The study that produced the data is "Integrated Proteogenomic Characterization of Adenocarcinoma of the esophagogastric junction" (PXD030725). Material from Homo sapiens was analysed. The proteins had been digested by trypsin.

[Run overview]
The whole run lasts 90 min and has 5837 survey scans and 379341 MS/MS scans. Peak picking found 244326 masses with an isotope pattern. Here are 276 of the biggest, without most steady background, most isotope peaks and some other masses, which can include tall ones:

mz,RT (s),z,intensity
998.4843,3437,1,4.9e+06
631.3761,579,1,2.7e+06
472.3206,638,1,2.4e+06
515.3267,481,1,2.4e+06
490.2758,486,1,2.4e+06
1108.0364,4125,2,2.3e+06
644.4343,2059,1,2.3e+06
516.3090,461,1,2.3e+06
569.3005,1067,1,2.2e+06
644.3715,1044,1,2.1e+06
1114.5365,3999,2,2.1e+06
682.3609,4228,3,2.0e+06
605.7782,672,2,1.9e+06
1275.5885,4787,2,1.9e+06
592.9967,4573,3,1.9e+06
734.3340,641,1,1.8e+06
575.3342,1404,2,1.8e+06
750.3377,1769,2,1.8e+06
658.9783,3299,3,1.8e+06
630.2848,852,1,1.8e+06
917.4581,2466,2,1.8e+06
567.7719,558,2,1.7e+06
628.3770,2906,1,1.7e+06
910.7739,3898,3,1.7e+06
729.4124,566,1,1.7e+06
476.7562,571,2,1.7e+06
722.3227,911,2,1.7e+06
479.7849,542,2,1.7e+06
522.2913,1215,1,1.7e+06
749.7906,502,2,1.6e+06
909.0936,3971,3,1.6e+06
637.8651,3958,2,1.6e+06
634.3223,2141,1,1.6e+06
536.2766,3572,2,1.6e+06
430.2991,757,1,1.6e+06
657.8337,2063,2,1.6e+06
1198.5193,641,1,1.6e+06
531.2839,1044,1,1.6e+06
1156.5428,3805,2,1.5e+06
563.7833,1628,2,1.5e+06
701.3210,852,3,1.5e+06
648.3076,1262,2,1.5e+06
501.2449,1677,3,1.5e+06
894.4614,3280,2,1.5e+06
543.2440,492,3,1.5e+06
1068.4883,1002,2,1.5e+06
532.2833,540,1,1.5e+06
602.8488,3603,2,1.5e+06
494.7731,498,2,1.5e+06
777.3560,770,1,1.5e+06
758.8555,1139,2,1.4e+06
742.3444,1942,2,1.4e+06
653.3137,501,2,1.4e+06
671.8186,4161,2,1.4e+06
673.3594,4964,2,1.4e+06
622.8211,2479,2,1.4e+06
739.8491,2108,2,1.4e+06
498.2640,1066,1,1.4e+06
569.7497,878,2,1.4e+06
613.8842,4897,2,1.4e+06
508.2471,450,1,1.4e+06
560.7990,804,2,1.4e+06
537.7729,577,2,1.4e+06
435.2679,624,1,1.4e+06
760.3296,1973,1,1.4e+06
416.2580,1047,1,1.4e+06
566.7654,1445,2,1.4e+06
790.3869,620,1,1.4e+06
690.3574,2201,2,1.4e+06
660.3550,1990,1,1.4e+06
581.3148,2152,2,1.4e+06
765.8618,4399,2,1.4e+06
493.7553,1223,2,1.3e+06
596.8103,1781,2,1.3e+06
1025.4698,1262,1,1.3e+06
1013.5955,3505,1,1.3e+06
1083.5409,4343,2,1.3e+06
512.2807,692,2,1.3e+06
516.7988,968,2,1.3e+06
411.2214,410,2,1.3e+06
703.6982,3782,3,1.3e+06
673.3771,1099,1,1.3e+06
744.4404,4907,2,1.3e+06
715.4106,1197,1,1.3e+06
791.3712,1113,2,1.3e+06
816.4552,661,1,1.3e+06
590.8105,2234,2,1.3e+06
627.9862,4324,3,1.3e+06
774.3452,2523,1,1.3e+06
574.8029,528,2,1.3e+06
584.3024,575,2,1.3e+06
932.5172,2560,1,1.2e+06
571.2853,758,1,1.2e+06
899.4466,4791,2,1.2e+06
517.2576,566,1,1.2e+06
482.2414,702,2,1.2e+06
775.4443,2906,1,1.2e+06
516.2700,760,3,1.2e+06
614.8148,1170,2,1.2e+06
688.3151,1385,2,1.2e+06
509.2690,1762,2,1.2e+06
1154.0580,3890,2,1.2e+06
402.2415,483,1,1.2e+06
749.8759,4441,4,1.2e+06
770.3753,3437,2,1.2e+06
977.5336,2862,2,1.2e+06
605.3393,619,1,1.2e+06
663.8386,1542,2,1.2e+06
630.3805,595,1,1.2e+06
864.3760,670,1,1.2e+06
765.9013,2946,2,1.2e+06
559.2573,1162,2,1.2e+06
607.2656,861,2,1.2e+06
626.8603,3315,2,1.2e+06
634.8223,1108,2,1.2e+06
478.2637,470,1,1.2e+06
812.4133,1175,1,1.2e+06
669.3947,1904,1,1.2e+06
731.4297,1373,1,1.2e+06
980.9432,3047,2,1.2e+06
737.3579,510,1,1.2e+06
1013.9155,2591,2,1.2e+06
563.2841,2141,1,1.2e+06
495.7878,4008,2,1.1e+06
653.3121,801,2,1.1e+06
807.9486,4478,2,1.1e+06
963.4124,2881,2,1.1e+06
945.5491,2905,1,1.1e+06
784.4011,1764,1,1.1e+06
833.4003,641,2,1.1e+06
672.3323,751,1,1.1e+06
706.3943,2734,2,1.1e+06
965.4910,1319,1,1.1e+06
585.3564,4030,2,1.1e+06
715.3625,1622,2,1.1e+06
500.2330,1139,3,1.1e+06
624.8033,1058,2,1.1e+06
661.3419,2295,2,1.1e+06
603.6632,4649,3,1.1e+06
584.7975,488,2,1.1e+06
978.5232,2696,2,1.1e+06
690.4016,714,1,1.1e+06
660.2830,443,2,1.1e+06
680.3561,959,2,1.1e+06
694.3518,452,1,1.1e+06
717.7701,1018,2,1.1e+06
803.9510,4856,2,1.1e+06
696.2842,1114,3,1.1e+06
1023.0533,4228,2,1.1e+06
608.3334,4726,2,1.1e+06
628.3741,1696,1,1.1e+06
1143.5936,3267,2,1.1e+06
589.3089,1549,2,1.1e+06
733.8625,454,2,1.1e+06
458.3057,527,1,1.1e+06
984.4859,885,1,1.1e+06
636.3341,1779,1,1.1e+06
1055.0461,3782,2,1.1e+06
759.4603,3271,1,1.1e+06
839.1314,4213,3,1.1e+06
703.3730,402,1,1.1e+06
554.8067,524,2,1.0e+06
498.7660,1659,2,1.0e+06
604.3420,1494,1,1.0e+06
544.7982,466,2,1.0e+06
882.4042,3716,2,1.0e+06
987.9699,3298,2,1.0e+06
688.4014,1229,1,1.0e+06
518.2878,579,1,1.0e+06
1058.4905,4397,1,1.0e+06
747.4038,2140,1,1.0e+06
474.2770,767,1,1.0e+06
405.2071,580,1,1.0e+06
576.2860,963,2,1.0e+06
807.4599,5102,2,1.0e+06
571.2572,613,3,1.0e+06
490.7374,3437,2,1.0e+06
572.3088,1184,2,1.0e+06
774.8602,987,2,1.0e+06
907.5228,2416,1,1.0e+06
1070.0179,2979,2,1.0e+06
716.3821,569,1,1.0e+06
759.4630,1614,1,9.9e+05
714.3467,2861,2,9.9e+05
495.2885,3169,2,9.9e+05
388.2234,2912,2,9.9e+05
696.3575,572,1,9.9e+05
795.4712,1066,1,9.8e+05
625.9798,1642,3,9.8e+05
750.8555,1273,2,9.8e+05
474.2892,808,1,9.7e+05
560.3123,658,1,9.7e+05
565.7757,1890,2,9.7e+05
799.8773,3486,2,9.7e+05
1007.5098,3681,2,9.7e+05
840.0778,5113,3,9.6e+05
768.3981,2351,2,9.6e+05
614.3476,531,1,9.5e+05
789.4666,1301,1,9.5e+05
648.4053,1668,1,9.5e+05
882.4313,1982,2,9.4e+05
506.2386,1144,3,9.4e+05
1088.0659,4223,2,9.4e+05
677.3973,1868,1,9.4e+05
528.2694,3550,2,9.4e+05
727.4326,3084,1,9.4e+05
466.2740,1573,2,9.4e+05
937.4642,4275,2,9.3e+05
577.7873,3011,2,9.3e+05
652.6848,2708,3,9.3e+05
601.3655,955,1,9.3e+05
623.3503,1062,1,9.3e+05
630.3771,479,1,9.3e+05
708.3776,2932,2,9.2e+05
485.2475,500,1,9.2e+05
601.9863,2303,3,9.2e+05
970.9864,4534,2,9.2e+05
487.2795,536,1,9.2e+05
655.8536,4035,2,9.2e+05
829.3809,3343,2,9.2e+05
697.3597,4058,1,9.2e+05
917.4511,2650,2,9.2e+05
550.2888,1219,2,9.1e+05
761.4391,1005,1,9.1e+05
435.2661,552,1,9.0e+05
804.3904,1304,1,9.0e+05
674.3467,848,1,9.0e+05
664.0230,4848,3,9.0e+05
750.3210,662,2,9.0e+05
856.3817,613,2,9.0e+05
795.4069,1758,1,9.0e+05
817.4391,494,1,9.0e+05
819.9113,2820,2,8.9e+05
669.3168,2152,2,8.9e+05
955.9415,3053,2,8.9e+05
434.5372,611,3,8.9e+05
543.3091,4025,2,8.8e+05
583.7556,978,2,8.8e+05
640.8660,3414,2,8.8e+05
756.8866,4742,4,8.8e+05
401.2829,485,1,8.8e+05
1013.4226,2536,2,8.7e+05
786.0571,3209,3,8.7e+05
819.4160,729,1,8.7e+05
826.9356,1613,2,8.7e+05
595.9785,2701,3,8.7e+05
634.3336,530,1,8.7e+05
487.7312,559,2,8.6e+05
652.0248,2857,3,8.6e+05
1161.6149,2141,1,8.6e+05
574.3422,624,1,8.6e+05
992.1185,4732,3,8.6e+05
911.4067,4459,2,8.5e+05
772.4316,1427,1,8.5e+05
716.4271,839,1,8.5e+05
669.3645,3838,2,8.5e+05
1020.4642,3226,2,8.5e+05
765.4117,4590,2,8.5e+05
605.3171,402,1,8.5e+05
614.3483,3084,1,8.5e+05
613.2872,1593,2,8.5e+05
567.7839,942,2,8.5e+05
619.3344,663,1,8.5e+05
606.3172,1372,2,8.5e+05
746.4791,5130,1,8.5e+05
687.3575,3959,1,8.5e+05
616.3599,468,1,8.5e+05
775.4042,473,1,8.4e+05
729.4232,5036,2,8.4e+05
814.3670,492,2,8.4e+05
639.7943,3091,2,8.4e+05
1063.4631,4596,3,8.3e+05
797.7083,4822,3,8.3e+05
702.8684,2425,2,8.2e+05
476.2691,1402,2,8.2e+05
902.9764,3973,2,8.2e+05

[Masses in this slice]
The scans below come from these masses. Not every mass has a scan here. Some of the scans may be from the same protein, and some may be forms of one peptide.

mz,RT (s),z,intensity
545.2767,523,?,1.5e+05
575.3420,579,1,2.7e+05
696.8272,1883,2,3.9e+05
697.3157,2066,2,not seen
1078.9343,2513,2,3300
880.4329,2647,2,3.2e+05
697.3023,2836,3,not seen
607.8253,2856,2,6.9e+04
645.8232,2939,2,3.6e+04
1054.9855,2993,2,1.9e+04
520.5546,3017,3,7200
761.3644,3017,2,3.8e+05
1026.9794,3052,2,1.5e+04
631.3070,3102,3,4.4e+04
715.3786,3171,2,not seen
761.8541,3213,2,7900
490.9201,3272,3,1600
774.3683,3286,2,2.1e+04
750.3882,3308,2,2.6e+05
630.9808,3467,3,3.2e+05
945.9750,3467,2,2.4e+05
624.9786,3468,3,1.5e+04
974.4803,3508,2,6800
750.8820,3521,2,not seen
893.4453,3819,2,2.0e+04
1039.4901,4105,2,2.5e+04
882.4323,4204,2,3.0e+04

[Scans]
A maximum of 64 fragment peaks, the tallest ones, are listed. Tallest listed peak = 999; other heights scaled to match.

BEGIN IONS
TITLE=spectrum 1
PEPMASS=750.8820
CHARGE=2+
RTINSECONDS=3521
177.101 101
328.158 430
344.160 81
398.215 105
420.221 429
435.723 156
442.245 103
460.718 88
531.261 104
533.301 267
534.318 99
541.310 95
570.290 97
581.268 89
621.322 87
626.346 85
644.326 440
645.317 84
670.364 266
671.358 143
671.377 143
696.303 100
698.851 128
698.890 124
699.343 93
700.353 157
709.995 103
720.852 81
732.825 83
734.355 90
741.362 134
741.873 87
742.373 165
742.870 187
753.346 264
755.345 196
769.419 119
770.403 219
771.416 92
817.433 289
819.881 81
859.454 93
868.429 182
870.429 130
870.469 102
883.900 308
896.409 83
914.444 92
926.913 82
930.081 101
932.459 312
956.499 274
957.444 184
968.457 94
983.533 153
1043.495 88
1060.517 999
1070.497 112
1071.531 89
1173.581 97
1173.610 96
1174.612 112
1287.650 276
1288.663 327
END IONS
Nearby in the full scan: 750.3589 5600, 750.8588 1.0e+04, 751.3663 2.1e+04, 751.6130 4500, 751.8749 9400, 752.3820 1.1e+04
Peak identities: 328.158 = b3+ | 398.215 = int. FHI | 420.221 = y3+ | 533.301 = y4+ | 644.326 = y10++ | 670.364 = y5+ | 741.873 = prec-H2O++ | 742.373 = prec-NH3++ | 742.870 = prec-NH3++ M+1 | 817.433 = y6+ | 914.444 = y7-H2O+ | 932.459 = y7+ | 968.457 = b8+ | 1043.495 = y8-NH3+ | 1060.517 = y8+ | 1173.610 = y9+ | 1174.612 = y9+ M+1 | 1287.650 = y10+ | 1288.663 = y10+ M+1
Candidate peptides:
  NVNIQN(+0.98)FHISWK (95%)

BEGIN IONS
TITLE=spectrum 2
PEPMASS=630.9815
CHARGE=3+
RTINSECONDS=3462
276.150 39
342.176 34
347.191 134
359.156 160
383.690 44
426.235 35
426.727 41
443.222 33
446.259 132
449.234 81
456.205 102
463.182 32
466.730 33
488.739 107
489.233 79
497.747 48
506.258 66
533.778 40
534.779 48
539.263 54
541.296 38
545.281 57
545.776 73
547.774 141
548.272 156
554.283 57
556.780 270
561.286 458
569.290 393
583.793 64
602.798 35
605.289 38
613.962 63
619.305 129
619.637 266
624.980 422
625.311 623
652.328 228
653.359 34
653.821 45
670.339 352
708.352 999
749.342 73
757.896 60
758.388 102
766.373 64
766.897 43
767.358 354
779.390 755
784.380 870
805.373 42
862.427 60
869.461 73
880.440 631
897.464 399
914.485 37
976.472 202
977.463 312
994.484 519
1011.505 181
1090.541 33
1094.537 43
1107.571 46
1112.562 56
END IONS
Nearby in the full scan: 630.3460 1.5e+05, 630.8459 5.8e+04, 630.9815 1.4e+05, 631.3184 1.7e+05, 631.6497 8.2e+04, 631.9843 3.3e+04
Peak identities: 276.150 = y2+ | 342.176 = int. NLN | 347.191 = y3+ | 359.156 = b3+ | 383.690 = b7-H2O++ | 426.235 = int. PLTN | 443.222 = int. TNLN | 446.259 = y4+ | 449.234 = b8++ | 456.205 = b4+ | 488.739 = y9-H2O++ | 489.233 = y9-NH3++ | 497.747 = y9++ | 506.258 = b9++ | 541.296 = a5+ | 545.281 = y10-H2O++ | 545.776 = y10-NH3++ | 547.774 = b10-H2O++ | 548.272 = b10-NH3++ | 554.283 = y10++ | 556.780 = b10++ | 561.286 = y5+ | 569.290 = b5+ | 583.793 = b11-NH3++ | 602.798 = y11-NH3++ | 624.980 = prec-H2O+++ | 625.311 = prec-NH3+++ | 652.328 = b6-H2O+ | 653.359 = int. PLTNLN | 670.339 = b6+ | 708.352 = y6+ | 757.896 = y14-H2O++ | 758.388 = y14-NH3++ | 766.373 = b7-H2O+ | 766.897 = y14++ | 767.358 = b7-NH3+ | 779.390 = y7+ | 784.380 = b7+ | 862.427 = y8-H2O+ | 880.440 = y8+ | 897.464 = b8+ | 976.472 = y9-H2O+ | 977.463 = y9-NH3+ | 994.484 = y9+ | 1011.505 = b9+ | 1090.541 = y10-NH3+ | 1094.537 = b10-H2O+ | 1107.571 = y10+ | 1112.562 = b10+
Candidate peptides:
  KDDPLTNLNTAFDVAEK (99%)

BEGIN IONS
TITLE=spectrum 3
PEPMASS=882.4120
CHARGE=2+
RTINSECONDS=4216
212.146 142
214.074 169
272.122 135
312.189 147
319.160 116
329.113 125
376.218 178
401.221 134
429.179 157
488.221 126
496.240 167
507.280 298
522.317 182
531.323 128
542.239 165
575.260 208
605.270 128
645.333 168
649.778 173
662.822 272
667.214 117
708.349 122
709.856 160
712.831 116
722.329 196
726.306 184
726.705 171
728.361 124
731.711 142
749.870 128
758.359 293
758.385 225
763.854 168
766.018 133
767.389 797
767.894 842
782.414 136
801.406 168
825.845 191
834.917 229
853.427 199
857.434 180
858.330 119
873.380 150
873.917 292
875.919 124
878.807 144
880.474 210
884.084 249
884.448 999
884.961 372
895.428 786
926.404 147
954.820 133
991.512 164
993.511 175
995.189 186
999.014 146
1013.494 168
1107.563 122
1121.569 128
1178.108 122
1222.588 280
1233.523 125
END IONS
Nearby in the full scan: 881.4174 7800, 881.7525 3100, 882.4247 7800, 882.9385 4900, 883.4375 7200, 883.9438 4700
Peak identities: 542.239 = b5+ | 708.349 = y6+ | 709.856 = y13-H2O++ | 758.385 = y14-H2O++ | 767.389 = y14++ | 767.894 = y14++ M+1 | 1107.563 = y10+ | 1222.588 = y11+
Candidate peptides:
  DDPLTN(+0.98)LNTAFDVAEK (30%)

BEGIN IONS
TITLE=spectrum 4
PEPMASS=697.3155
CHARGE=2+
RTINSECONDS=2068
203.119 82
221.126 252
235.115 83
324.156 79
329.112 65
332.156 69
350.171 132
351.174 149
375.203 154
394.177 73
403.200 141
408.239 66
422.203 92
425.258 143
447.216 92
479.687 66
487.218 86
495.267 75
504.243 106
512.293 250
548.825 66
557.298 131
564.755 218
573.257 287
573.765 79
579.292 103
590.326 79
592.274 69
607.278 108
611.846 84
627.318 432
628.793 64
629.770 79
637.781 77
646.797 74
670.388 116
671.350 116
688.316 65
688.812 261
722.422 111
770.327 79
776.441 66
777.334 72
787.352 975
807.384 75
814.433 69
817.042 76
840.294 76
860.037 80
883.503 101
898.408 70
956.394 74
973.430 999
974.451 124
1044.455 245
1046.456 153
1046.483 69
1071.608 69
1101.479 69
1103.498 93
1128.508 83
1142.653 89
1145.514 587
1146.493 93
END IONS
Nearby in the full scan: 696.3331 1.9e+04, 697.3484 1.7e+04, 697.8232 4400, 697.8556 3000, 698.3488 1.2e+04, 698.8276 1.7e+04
Peak identities: 221.126 = a2+ | 332.156 = b3-H2O+ | 350.171 = b3+ | 394.177 = y6++ | 403.200 = b4-H2O+ | 408.239 = y3-NH3+ | 425.258 = y3+ | 487.218 = y7++ | 495.267 = y4-NH3+ | 512.293 = y4+ | 564.755 = y9-NH3++ | 573.257 = y9++ | 579.292 = a5+ | 607.278 = b5+ | 627.318 = y5+ | 637.781 = y10-H2O++ | 646.797 = y10++ | 688.316 = prec-H2O++ | 688.812 = prec-NH3++ | 770.327 = y6-NH3+ | 787.352 = y6+ | 956.394 = y7-NH3+ | 973.430 = y7+ | 1044.455 = y8+ | 1145.514 = y9+
Candidate peptides:
  TFTAWC(+57.02)N(+0.98)SHLR (99%)

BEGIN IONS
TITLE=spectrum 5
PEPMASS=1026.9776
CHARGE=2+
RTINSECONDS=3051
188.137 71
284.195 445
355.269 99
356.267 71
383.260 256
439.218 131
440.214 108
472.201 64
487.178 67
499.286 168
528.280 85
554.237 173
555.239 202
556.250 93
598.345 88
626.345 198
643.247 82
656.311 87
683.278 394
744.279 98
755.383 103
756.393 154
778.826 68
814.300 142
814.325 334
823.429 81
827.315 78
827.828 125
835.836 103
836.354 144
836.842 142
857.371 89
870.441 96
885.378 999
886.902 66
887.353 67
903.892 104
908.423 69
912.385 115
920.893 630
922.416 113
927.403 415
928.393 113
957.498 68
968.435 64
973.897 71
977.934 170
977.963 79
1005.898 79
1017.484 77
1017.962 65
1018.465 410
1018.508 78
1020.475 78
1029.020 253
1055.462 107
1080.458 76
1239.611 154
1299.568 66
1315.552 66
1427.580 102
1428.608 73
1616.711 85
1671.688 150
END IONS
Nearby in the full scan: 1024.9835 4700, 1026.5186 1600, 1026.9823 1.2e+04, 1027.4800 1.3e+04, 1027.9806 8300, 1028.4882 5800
Peak identities: 284.195 = b3+ | 355.269 = a4+ | 383.260 = b4+ | 439.218 = y3+ | 472.201 = int. VN(+0.98)QE | 554.237 = y4+ | 626.345 = b6+ | 683.278 = y5+ | 755.383 = b7+ | 814.325 = y6+ | 827.315 = y13-NH3++ | 835.836 = y13++ | 885.378 = y14++ | 912.385 = y15-NH3++ | 920.893 = y15++ | 927.403 = y7+ | 968.435 = y16-H2O++ | 1017.962 = prec-H2O++ | 1018.465 = prec-NH3++ | 1055.462 = y8+ | 1239.611 = b11+ | 1427.580 = y11+
Candidate peptides:
  VLAVN(+0.98)QENEQLMEDYEK (75%)
  VLAVNQ(+0.98)ENEQLMEDYEK (20%)
Same sequence; the site is what is uncertain.

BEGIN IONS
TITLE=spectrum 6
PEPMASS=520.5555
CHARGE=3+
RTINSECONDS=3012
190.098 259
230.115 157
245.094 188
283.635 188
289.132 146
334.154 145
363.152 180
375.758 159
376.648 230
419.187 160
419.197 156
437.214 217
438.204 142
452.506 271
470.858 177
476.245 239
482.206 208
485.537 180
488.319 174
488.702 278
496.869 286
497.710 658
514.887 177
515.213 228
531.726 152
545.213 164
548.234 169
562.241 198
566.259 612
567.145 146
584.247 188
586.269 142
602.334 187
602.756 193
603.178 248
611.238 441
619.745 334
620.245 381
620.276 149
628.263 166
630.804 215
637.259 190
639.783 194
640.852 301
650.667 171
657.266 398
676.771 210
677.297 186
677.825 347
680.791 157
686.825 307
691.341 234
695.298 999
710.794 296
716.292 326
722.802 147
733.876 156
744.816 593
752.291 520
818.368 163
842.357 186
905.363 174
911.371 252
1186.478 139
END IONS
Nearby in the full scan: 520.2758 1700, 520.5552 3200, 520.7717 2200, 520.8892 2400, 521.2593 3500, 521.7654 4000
Peak identities: 230.115 = b3+ | 283.635 = y4++ | 419.197 = y3-H2O+ | 437.214 = y3+ | 514.887 = prec-NH3+++ | 545.213 = y8++ | 566.259 = y4+ | 620.245 = b6-H2O+ | 657.266 = y10-NH3++ | 677.297 = y5-H2O+ | 695.298 = y5+ | 744.816 = y12++ | 752.291 = b7+
Candidate peptides:
  AGTQIENIEEDFR and a calcium ion in place of two protons (+37.947 Da), position not fixed by the fragments (90%)

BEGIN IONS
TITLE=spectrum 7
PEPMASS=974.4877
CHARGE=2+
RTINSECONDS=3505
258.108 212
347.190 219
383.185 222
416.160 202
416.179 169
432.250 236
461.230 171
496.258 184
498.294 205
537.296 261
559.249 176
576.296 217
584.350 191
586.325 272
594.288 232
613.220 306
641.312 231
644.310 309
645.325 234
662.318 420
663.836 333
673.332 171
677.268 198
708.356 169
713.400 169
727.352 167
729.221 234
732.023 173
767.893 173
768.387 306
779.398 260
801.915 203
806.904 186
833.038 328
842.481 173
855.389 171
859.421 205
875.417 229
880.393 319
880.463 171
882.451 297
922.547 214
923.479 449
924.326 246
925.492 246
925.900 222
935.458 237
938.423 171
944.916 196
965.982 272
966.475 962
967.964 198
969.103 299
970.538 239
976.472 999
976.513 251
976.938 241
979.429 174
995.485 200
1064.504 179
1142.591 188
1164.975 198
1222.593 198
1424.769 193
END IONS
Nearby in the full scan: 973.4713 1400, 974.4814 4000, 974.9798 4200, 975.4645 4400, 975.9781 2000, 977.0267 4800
Peak identities: 347.190 = y3+ | 416.179 = b3+ | 576.296 = b10-H2O++ | 708.356 = y6+ | 727.352 = b6+ | 779.398 = y7+ | 965.982 = prec-NH3++ | 976.472 = y9-H2O+ | 1222.593 = b11-H2O+
Candidate peptides:
  (+57.02)-KDDPLTNLNTAFDVAEK (25%)

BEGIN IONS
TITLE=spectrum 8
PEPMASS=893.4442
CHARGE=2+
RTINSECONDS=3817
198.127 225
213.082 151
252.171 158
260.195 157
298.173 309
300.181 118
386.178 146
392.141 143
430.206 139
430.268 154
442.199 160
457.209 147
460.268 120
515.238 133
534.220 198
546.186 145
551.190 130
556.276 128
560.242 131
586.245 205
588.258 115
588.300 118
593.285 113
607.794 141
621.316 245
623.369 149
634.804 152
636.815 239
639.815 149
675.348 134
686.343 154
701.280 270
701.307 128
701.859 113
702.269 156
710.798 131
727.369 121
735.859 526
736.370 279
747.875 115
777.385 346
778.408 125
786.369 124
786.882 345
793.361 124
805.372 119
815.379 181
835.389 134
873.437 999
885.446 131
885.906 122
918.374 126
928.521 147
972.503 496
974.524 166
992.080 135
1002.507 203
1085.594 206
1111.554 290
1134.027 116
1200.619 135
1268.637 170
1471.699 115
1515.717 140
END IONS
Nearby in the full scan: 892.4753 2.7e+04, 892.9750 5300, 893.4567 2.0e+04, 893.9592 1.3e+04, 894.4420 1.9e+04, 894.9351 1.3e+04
Peak identities: 386.178 = b3+ | 457.209 = b4+ | 586.245 = b5+ | 701.280 = b6+ | 873.437 = y8+ | 972.503 = y9+ | 1085.594 = y10+ | 1200.619 = y11+ | 1515.717 = y14+
Candidate peptides:
  (+26.02)-MLDAEDIVGTARPDEK (40%)

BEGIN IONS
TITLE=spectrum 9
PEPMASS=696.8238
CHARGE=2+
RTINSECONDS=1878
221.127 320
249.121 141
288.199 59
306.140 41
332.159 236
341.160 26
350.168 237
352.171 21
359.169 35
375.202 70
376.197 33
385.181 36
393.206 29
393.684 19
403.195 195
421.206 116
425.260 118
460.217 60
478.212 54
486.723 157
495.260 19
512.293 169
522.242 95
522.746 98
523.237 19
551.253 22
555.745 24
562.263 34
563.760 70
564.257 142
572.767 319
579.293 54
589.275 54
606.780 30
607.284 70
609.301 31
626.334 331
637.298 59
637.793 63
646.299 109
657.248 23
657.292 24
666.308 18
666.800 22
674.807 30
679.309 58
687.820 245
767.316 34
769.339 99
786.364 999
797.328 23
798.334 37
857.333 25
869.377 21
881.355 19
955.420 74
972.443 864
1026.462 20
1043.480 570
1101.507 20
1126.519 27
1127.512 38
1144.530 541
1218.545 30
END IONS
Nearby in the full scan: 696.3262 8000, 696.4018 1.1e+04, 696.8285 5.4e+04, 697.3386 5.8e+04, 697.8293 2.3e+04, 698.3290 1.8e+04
Compared with scan 4, the neutral mass is about 0.98 Da lighter. The peaks in common include that scan's b3+, b5+, y3+ and y4+. Moved by the same mass, divided by the ion's charge: that scan's y5+ to 626.334, y6+ to 786.364, y6++ to 393.684, y7+ to 972.443, y7++ to 486.723.
Peak identities: 221.127 = a2+ | 249.121 = b2+ | 288.199 = y2+ | 332.159 = b3-H2O+ | 341.160 = int. TAW-H2O | 350.168 = b3+ | 359.169 = int. TAW | 393.684 = y6++ | 403.195 = b4-H2O+ | 421.206 = b4+ | 425.260 = y3+ | 478.212 = y7-NH3++ | 486.723 = y7++ | 495.260 = y4-NH3+ | 512.293 = y4+ | 522.242 = y8++ | 522.746 = y8++ M+1 | 563.760 = y9-H2O++ | 564.257 = y9-NH3++ | 572.767 = y9++ | 579.293 = a5+ | 589.275 = b5-H2O+ | 607.284 = b5+ | 609.301 = y5-NH3+ | 626.334 = y5+ | 637.298 = y10-H2O++ | 637.793 = y10-NH3++ | 646.299 = y10++ | 687.820 = prec-H2O++ | 767.316 = b6+ | 769.339 = y6-NH3+ | 786.364 = y6+ | 881.355 = b7+ | 955.420 = y7-NH3+ | 972.443 = y7+ | 1026.462 = y8-NH3+ | 1043.480 = y8+ | 1126.519 = y9-H2O+ | 1127.512 = y9-NH3+ | 1144.530 = y9+ | 1218.545 = b10+
Candidate peptides:
  TFTAWC(+57.02)NSHLR (99%)

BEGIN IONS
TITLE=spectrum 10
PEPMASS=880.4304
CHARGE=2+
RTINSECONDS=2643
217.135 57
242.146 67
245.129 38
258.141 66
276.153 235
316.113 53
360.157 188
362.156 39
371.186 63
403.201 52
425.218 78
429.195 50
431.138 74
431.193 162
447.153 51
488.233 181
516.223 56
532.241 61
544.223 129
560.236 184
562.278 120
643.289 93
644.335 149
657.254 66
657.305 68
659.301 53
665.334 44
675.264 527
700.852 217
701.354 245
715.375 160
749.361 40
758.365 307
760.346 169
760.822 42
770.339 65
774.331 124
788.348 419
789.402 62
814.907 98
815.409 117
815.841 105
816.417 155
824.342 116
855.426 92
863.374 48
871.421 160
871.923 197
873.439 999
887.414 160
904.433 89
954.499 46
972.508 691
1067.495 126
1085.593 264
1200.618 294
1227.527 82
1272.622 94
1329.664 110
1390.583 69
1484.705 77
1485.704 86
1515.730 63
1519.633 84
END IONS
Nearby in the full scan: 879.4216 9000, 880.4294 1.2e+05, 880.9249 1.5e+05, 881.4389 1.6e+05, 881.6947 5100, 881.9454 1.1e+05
Peak identities: 217.135 = a2+ | 245.129 = b2+ | 258.141 = y2-H2O+ | 276.153 = y2+ | 316.113 = int. DAE | 360.157 = b3+ | 403.201 = a4+ | 429.195 = int. LDAE | 431.138 = int. DAED | 431.193 = b4+ | 488.233 = y4+ | 532.241 = a5+ | 560.236 = b5+ | 644.335 = y5+ | 657.254 = b6-H2O+ | 665.334 = y12++ | 675.264 = b6+ | 700.852 = y13++ | 701.354 = y13++ M+1 | 715.375 = y6+ | 749.361 = y14-H2O++ | 758.365 = y14++ | 770.339 = b7-H2O+ | 788.348 = b7+ | 814.907 = y15++ | 815.409 = y15++ M+1 | 816.417 = y7+ | 855.426 = y8-H2O+ | 871.421 = prec-H2O++ | 871.923 = prec-H2O++ M+1 | 873.439 = y8+ | 887.414 = b8+ | 954.499 = y9-H2O+ | 972.508 = y9+ | 1085.593 = y10+ | 1200.618 = y11+ | 1272.622 = b12+ | 1329.664 = y12+ | 1484.705 = b14+ | 1485.704 = b14+ M+1 | 1515.730 = y14+
Candidate peptides:
  MLDAEDIVGTARPDEK (99%)
Likely co-fragmented peptide: IQEYC(+57.02)YDNIHFMK [z=2] - 425.218 = y3+ | 562.278 = y4+ | 789.402 = y6+ | 904.433 = y7+ | 1067.495 = y8+ | 1227.527 = y9+ | 1390.583 = y10+ | 1519.633 = y11+

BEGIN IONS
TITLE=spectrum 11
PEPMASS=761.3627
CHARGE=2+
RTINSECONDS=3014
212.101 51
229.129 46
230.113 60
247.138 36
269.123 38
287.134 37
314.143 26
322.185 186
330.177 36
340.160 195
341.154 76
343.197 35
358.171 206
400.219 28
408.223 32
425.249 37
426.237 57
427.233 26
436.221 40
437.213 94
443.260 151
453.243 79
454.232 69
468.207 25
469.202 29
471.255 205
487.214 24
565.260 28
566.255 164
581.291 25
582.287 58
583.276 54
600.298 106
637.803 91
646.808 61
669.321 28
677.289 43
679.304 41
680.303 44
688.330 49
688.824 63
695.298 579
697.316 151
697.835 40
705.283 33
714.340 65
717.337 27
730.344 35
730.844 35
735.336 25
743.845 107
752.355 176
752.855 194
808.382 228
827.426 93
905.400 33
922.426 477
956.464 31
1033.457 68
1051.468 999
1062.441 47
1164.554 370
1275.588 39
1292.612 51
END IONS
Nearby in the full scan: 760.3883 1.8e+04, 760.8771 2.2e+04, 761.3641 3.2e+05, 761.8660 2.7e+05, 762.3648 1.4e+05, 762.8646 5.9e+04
Compared with scan 6, the neutral mass is about 37.93 Da lighter. Recurring here: scan 6's b3+, y3+, y4+ and y5+. Moved by the same mass: scan 6's b7+ to 714.340.
Peak identities: 212.101 = b3-H2O+ | 230.113 = b3+ | 269.123 = int. GTQ-H2O | 287.134 = int. GTQ | 322.185 = y2+ | 330.177 = a4+ | 340.160 = b4-H2O+ | 343.197 = int. TQI | 358.171 = b4+ | 400.219 = int. GTQI | 437.213 = y3+ | 443.260 = a5+ | 453.243 = b5-H2O+ | 454.232 = b5-NH3+ | 471.255 = b5+ | 566.255 = y4+ | 582.287 = b6-H2O+ | 583.276 = b6-NH3+ | 600.298 = b6+ | 637.803 = y10-H2O++ | 646.808 = y10++ | 677.289 = y5-H2O+ | 688.330 = y11-H2O++ | 688.824 = y11-NH3++ | 695.298 = y5+ | 697.316 = b7-NH3+ | 714.340 = b7+ | 717.337 = y12-NH3++ | 752.355 = prec-H2O++ | 752.855 = prec-NH3++ | 808.382 = y6+ | 827.426 = b8+ | 905.400 = y7-NH3+ | 922.426 = y7+ | 956.464 = b9+ | 1033.457 = y8-H2O+ | 1051.468 = y8+ | 1164.554 = y9+ | 1275.588 = y10-NH3+ | 1292.612 = y10+
Candidate peptides:
  AGTQIENIEEDFR (99%)

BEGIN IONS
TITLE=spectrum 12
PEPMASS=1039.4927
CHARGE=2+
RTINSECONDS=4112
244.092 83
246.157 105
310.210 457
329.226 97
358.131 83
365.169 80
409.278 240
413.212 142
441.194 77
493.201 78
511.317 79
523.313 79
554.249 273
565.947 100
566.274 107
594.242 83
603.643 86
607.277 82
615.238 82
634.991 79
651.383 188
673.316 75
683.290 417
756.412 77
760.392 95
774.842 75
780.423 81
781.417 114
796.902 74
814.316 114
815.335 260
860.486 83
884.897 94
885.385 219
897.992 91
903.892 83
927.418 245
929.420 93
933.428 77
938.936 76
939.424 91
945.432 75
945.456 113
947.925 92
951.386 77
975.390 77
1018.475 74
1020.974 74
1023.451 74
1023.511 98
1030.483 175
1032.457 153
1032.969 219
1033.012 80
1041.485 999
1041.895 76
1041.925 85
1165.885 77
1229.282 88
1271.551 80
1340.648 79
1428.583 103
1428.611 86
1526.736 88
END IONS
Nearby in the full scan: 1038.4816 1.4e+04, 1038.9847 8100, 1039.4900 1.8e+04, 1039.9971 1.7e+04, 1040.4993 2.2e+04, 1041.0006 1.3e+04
Peak identities: 310.210 = b3+ | 409.278 = b4+ | 413.212 = int. AVNQ | 554.249 = y4+ | 651.383 = b6+ | 683.290 = y5+ | 780.423 = b7+ | 814.316 = y6+ | 884.897 = y14++ | 927.418 = y7+ | 1023.511 = b9+ | 1030.483 = prec-H2O++
Candidate peptides:
  (+26.02)-VLAVNQENEQLMEDYEK (90%)

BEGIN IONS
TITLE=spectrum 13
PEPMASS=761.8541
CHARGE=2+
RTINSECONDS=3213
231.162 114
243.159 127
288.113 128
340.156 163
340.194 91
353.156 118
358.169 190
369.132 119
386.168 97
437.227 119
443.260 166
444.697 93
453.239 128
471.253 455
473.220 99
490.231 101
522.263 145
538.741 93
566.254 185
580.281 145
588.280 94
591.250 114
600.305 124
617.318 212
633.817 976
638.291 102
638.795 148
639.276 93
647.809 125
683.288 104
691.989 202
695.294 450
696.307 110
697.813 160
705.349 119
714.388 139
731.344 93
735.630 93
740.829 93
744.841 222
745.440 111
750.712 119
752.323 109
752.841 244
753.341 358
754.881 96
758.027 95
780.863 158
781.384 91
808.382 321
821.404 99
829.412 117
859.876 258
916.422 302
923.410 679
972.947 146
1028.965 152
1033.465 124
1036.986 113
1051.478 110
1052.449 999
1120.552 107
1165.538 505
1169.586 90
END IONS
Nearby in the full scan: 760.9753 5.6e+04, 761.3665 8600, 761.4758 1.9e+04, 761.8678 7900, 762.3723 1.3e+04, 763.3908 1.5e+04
Compared with scan 11, the neutral mass is about 0.98 Da heavier. Shared peaks include scan 11's b4+, b5+, b6+, y4+, y5+ and y6+. Moved by the same mass: scan 11's y7+ to 923.410, y8+ to 1052.449, y9+ to 1165.538.
Peak identities: 340.156 = b4-H2O+ | 358.169 = b4+ | 443.260 = a5+ | 453.239 = b5-H2O+ | 471.253 = b5+ | 566.254 = y4+ | 600.305 = b6+ | 638.291 = y10-H2O++ | 638.795 = y10-NH3++ | 695.294 = y5+ | 697.813 = y11++ | 752.841 = prec-H2O++ | 753.341 = prec-NH3++ | 808.382 = y6+ | 923.410 = y7+ | 1052.449 = y8+ | 1165.538 = y9+
Candidate peptides:
  AGTQIEN(+0.98)IEEDFR (99%)

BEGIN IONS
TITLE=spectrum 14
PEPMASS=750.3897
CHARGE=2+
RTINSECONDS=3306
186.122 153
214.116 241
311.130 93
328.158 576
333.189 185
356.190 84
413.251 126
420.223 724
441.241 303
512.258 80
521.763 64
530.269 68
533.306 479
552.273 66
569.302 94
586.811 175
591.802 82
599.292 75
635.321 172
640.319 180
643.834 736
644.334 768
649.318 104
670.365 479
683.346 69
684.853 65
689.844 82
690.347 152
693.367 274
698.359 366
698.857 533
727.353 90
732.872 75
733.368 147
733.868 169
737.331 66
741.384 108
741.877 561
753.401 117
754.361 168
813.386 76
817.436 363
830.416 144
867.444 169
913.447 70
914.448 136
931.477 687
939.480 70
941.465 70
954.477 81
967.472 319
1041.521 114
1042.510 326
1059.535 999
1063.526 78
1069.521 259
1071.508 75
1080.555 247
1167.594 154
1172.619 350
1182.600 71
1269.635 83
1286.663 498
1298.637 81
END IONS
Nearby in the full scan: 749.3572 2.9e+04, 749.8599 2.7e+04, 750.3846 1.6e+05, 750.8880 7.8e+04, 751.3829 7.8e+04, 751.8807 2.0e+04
Compared with scan 1, the neutral mass is about 0.98 Da lighter. Shared peaks include that scan's b3+, y3+, y4+, y5+ and y6+. Shifted by that mass: scan 1's b8+ to 967.472, y7+ to 931.477, y8+ to 1059.535, y9+ to 1172.619, y10+ to 1286.663.
Peak identities: 186.122 = a2+ | 214.116 = b2+ | 311.130 = b3-NH3+ | 328.158 = b3+ | 333.189 = y2+ | 356.190 = int. NIQ | 413.251 = a4+ | 420.223 = y3+ | 441.241 = b4+ | 512.258 = int. NFHI | 521.763 = y8-NH3++ | 530.269 = y8++ | 533.306 = y4+ | 552.273 = b5-NH3+ | 569.302 = b5+ | 586.811 = y9++ | 635.321 = y10-NH3++ | 643.834 = y10++ | 644.334 = y10++ M+1 | 670.365 = y5+ | 683.346 = b6+ | 684.853 = y11-NH3++ | 693.367 = y11++ | 741.384 = prec-H2O++ | 741.877 = prec-NH3++ | 813.386 = b7-NH3+ | 817.436 = y6+ | 830.416 = b7+ | 914.448 = y7-NH3+ | 931.477 = y7+ | 939.480 = a8+ | 967.472 = b8+ | 1041.521 = y8-H2O+ | 1042.510 = y8-NH3+ | 1059.535 = y8+ | 1063.526 = b9-NH3+ | 1080.555 = b9+ | 1167.594 = b10+ | 1172.619 = y9+ | 1269.635 = y10-NH3+ | 1286.663 = y10+
Candidate peptides:
  NVNIQNFHISWK (99%)

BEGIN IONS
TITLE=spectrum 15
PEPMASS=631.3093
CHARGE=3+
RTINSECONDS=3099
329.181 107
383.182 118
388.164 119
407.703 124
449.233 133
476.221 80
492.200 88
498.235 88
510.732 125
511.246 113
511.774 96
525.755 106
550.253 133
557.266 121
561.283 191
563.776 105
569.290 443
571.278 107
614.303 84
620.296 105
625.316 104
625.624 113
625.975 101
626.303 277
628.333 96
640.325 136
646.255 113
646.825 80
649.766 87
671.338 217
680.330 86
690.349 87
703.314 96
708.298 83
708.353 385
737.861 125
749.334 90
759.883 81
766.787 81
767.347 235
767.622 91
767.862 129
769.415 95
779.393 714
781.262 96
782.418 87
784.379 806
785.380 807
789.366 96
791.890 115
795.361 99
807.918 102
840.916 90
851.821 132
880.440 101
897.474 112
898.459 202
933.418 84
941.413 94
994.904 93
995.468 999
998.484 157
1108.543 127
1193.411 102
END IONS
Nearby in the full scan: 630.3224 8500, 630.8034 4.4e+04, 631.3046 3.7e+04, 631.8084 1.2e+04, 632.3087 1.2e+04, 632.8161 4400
Relative to scan 2, the neutral mass is about 0.98 Da heavier. Recurring here: that scan's b5+, b7+, b8+, b8++, y5+, y6+, y7+ and y8+. Moved by the same mass, divided by the ion's charge: scan 2's b10++ to 557.266, y9+ to 995.468, y9++ to 498.235, y10+ to 1108.543.
Peak identities: 329.181 = y3-H2O+ | 449.233 = b8++ | 498.235 = y9++ | 557.266 = b10++ | 561.283 = y5+ | 569.290 = b5+ | 625.316 = prec-H2O+++ | 625.624 = prec-NH3+++ | 690.349 = y6-H2O+ | 708.353 = y6+ | 767.347 = b7-NH3+ | 779.393 = y7+ | 784.379 = b7+ | 785.380 = b7+ M+1 | 880.440 = y8+ | 897.474 = b8+ | 995.468 = y9+ | 1108.543 = y10+
Candidate peptides:
  KDDPLTNLN(+0.98)TAFDVAEK (90%)

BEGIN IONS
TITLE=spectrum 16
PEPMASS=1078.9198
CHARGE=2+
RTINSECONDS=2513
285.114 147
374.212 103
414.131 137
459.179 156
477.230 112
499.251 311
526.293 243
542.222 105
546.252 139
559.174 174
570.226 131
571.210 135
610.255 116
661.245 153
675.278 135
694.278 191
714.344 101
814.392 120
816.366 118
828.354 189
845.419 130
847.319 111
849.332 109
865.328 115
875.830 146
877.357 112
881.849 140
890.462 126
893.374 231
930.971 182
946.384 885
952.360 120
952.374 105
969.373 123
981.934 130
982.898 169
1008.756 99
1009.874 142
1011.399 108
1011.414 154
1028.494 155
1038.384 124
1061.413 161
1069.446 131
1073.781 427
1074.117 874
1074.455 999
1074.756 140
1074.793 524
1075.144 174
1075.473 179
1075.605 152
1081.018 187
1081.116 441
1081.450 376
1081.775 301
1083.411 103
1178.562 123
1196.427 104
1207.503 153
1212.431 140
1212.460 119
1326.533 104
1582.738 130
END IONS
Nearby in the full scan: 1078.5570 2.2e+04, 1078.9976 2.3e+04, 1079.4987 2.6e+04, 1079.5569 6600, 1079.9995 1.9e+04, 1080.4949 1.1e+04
Peak identities: 459.179 = b4+ | 542.222 = b5-H2O+ | 849.332 = y6+ | 946.384 = y7+ | 952.360 = b8+ | 969.373 = y15-NH3++ | 1074.455 = y8+ | 1083.411 = b9+
Candidate peptides:
  DSQQTNDYMQPEEDWDR (50%)

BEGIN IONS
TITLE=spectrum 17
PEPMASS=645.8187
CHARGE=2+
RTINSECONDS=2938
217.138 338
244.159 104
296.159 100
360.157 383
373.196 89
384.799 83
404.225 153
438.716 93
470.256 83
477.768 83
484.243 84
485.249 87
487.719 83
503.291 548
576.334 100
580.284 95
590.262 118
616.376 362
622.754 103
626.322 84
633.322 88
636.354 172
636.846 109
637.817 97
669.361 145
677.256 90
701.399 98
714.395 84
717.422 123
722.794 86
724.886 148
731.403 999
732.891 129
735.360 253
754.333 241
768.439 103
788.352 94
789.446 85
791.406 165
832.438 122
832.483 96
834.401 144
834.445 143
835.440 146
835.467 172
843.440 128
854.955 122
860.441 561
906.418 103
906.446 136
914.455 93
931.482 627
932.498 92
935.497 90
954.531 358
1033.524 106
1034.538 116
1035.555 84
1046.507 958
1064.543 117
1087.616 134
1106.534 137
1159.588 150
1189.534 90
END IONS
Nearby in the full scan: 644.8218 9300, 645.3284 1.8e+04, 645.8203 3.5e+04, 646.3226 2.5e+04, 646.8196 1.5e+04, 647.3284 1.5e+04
Compared with scan 10, the neutral mass is about 469.22 Da lighter. Shared peaks include scan 10's b3+ and b7+. Shifted by that mass: scan 10's y8+ to 404.225 (y4+ here), y9+ to 503.291 (y5+ here), y10+ to 616.376 (y6+ here), y11+ to 731.403 (y7+ here), y12+ to 860.441 (y8+ here).
Peak identities: 217.138 = a2+ | 360.157 = b3+ | 404.225 = y4+ | 503.291 = y5+ | 616.376 = y6+ | 731.403 = y7+ | 788.352 = b7+ | 860.441 = y8+ | 914.455 = y9-NH3+ | 931.482 = y9+ | 1046.507 = y10+ | 1159.588 = y11+
Candidate peptides:
  MLDAEDIVGTAR (99%)

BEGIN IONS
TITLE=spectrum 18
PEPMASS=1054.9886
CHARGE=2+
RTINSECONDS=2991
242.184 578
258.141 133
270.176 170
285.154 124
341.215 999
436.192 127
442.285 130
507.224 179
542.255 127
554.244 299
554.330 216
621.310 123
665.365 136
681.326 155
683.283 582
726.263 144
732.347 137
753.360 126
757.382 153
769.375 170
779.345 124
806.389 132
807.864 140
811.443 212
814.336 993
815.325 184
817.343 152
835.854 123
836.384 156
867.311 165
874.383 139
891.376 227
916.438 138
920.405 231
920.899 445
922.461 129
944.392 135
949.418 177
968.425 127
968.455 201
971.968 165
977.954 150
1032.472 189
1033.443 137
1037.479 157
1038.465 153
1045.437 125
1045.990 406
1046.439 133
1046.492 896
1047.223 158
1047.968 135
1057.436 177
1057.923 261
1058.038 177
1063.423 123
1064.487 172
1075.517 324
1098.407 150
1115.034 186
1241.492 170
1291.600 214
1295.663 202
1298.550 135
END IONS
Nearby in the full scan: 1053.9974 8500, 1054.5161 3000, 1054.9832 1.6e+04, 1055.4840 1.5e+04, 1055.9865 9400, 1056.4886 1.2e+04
Peak identities: 242.184 = a2+ | 258.141 = y2-H2O+ | 270.176 = b2+ | 285.154 = int. AVN | 341.215 = b3+ | 554.244 = y4+ | 554.330 = b5+ | 665.365 = b6-NH3+ | 683.283 = y5+ | 811.443 = b7+ | 814.336 = y6+ | 920.405 = y15++ | 920.899 = y15++ M+1 | 968.425 = y16-NH3++ | 1037.479 = b9-NH3+ | 1038.465 = y8-NH3+ | 1045.990 = prec-H2O++ | 1046.492 = prec-NH3++ | 1295.663 = b11+ | 1298.550 = y10+
Candidate peptides:
  (+57.02)-VLAVNQENEQLMEDYEK (35%)

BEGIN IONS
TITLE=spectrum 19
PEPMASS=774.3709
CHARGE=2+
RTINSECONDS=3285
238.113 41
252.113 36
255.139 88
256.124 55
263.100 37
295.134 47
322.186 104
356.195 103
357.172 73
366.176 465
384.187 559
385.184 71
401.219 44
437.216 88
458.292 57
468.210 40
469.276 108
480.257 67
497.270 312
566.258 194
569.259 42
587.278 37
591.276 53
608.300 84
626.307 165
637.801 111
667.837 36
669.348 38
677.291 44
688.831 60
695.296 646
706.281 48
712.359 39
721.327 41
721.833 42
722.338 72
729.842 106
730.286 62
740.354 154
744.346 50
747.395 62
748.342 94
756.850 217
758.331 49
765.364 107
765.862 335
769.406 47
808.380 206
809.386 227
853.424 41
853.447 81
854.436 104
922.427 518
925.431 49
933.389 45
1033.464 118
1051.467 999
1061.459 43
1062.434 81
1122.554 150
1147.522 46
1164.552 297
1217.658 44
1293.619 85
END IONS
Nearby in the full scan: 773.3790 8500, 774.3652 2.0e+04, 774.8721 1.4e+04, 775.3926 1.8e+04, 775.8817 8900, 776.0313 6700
Against scan 11, the neutral mass is about 26.02 Da heavier. The peaks in common include that scan's y2+, y3+, y4+, y5+, y6+, y7+, y8+ and y9+. Moved by the same mass: scan 11's b4+ to 384.187, b5+ to 497.270, b6+ to 626.307, b7+ to 740.354, b8+ to 853.447.
Peak identities: 322.186 = y2+ | 366.176 = b4-H2O+ | 384.187 = b4+ | 437.216 = y3+ | 469.276 = a5+ | 497.270 = b5+ | 566.258 = y4+ | 608.300 = b6-H2O+ | 626.307 = b6+ | 637.801 = y10-H2O++ | 677.291 = y5-H2O+ | 688.831 = y11-NH3++ | 695.296 = y5+ | 712.359 = a7+ | 722.338 = b7-H2O+ | 740.354 = b7+ | 765.364 = prec-H2O++ | 765.862 = prec-NH3++ | 808.380 = y6+ | 853.447 = b8+ | 922.427 = y7+ | 1033.464 = y8-H2O+ | 1051.467 = y8+ | 1147.522 = y9-NH3+ | 1164.552 = y9+
Candidate peptides:
  (+26.02)-AGTQIENIEEDFR (90%)

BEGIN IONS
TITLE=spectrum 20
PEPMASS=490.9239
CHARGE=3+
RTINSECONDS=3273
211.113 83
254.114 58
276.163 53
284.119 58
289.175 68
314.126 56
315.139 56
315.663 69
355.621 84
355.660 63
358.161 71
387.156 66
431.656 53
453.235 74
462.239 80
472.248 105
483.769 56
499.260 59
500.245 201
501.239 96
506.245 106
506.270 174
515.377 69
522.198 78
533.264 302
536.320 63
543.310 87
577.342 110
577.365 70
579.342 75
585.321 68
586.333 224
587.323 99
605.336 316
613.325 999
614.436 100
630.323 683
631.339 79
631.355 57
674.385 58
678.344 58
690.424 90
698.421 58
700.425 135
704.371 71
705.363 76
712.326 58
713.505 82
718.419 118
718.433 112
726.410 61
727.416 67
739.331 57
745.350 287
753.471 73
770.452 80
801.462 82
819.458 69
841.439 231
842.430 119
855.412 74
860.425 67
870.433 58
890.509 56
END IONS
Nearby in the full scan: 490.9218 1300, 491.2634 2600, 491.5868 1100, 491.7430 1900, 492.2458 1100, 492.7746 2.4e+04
Peak identities: 315.663 = y5++ | 387.156 = b3+ | 462.239 = y3+ | 472.248 = a4+ | 500.245 = b4+ | 533.264 = y4+ | 613.325 = b5+ | 630.323 = y5+ | 698.421 = a6+ | 726.410 = b6+ | 745.350 = y6+ | 841.439 = b7+
Candidate peptides:
  DRDLLLDPAWEK (99%)

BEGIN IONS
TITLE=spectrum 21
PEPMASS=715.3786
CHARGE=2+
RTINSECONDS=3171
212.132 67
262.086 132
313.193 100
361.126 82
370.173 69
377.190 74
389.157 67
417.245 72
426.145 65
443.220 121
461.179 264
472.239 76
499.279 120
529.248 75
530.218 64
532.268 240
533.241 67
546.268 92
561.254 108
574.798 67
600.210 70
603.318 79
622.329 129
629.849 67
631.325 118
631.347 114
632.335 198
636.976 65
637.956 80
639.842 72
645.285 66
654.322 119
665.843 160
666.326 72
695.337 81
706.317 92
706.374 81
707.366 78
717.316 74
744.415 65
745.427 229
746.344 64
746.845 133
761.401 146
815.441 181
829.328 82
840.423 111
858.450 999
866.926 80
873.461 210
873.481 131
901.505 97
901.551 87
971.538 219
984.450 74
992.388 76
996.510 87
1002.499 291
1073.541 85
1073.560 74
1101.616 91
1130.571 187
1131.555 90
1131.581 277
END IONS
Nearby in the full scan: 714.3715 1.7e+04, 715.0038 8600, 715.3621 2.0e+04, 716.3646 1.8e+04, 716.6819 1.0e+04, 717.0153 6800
Peak identities: 417.245 = y4+ | 532.268 = y5+ | 622.329 = y12++ | 631.347 = y6+ | 665.843 = y13++ | 706.374 = prec-H2O++ | 744.415 = y7+ | 873.461 = y8+ | 1002.499 = y9+ | 1073.541 = y10+ | 1130.571 = y11+
Candidate peptides:
  VSIGAEEIVDGNVK (99%)

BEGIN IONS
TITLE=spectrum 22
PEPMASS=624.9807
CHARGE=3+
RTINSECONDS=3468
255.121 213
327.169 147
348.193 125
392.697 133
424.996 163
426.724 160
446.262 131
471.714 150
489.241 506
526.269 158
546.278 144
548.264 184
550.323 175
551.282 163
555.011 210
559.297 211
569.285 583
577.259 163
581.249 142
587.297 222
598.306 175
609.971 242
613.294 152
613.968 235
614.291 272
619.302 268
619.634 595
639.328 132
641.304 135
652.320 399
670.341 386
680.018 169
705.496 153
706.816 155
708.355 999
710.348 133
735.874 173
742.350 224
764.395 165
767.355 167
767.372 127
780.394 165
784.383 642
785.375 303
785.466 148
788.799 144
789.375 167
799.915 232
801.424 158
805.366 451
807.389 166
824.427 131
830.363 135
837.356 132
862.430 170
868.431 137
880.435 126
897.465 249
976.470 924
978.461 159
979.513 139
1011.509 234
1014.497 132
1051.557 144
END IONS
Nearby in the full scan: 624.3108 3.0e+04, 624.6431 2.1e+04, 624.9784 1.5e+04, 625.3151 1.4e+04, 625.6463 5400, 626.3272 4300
Peak identities: 392.697 = b7++ | 446.262 = y4+ | 551.282 = b5-H2O+ | 619.302 = prec-NH3+++ | 670.341 = b6+ | 708.355 = y6+ | 767.355 = b7-NH3+ | 784.383 = b7+ | 862.430 = y8+ | 880.435 = b8-NH3+ | 897.465 = b8+ | 976.470 = y9+ | 1011.509 = b9+
Candidate peptides:
  KDDPLTNLNT(-18.01)AFDVAEK (40%)

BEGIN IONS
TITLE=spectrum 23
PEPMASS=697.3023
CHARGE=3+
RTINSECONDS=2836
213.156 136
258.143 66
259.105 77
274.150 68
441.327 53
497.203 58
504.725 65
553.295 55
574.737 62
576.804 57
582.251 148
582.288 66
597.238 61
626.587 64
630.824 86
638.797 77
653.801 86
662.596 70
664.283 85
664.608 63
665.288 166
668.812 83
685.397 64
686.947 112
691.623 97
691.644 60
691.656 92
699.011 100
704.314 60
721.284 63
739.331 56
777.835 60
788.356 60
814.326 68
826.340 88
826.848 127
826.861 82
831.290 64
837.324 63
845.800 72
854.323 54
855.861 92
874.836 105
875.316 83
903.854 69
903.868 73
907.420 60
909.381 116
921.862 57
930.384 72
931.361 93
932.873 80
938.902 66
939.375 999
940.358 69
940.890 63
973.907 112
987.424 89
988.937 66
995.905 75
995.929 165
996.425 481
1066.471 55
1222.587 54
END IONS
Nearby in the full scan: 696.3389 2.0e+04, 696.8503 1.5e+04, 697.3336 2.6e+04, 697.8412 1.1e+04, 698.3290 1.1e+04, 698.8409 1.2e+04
Peak identities: 213.156 = b2+ | 258.143 = y2-H2O+ | 626.587 = y15+++ | 664.283 = y16+++ | 665.288 = y5-H2O+ | 691.623 = prec-NH3+++ | 814.326 = y6+ | 845.800 = y13-NH3++ | 854.323 = y13++ | 903.868 = y14++ | 930.384 = y15-H2O++ | 939.375 = y15++ | 987.424 = y16-NH3++ | 995.929 = y16++
Candidate peptides:
  VLAVNQENEQLMEDYEK + a calcium ion in place of two protons (+37.947 Da) (site open) (40%)

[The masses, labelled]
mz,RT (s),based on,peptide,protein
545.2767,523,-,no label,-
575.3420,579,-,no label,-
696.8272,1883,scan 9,TFTAWC(+57.02)NSHLR,ACTN1 (or a close relative)
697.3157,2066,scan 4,TFTAWC(+57.02)N(+0.98)SHLR,ACTN1 (or a close relative)
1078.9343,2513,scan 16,DSQQTNDYMQPEEDWDR (uncertain),"ACTN1, if the peptide is right"
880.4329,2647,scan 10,MLDAEDIVGTARPDEK,ACTN1
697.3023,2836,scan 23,VLAVNQENEQLMEDYEK + a calcium ion in place of two protons (+37.947 Da) (site open) (only a guess),"ACTN1, if the peptide is right"
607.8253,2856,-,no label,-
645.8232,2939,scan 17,MLDAEDIVGTAR,ACTN1
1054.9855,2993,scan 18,(+57.02)-VLAVNQENEQLMEDYEK (only a guess),"ACTN1, if the peptide is right"
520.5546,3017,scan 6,AGTQIENIEEDFR with a calcium ion in place of two protons (+37.947 Da); the site is not settled,ACTN1 (or a close relative)
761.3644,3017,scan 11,AGTQIENIEEDFR,ACTN1 (or a close relative)
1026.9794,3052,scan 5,VLAVN(+0.98)QENEQLMEDYEK (site uncertain),ACTN1
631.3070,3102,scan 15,KDDPLTNLN(+0.98)TAFDVAEK,ACTN1
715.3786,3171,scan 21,VSIGAEEIVDGNVK,ACTN1 (or a close relative)
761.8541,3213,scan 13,AGTQIEN(+0.98)IEEDFR,ACTN1 (or a close relative)
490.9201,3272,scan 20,DRDLLLDPAWEK,ACTN1 (or a close relative)
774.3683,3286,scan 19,(+26.02)-AGTQIENIEEDFR,ACTN1 (or a close relative)
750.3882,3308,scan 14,NVNIQNFHISWK,ACTN1
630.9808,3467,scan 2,KDDPLTNLNTAFDVAEK,ACTN1
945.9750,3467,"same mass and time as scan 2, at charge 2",KDDPLTNLNTAFDVAEK,ACTN1
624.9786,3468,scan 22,KDDPLTNLNT(-18.01)AFDVAEK (only a guess),"ACTN1, if the peptide is right"
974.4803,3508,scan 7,(+57.02)-KDDPLTNLNTAFDVAEK (only a guess),"ACTN1, if the peptide is right"
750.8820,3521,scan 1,NVNIQN(+0.98)FHISWK,ACTN1
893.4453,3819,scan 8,(+26.02)-MLDAEDIVGTARPDEK (only a guess),"ACTN1, if the peptide is right"
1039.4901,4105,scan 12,(+26.02)-VLAVNQENEQLMEDYEK,ACTN1
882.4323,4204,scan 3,DDPLTN(+0.98)LNTAFDVAEK (only a guess),"ACTN1, if the peptide is right"

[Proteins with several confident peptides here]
- Scans 1, 2, 4, 5, 6, 9, 10, 11, 12, 13, 14, 15, 17, 19, 20 and 21: 9 peptides of Alpha-actinin-1 (ACTN1, P12814). These scans cover residues 20-31, 36-46, 48-60, 108-121, 163-174, 198-214, 221-236 and 265-281 of its 892 residues. 4 of the peptides could also come from a close relative. Scans 3, 7, 8, 16, 18, 22 and 23 may belong here too.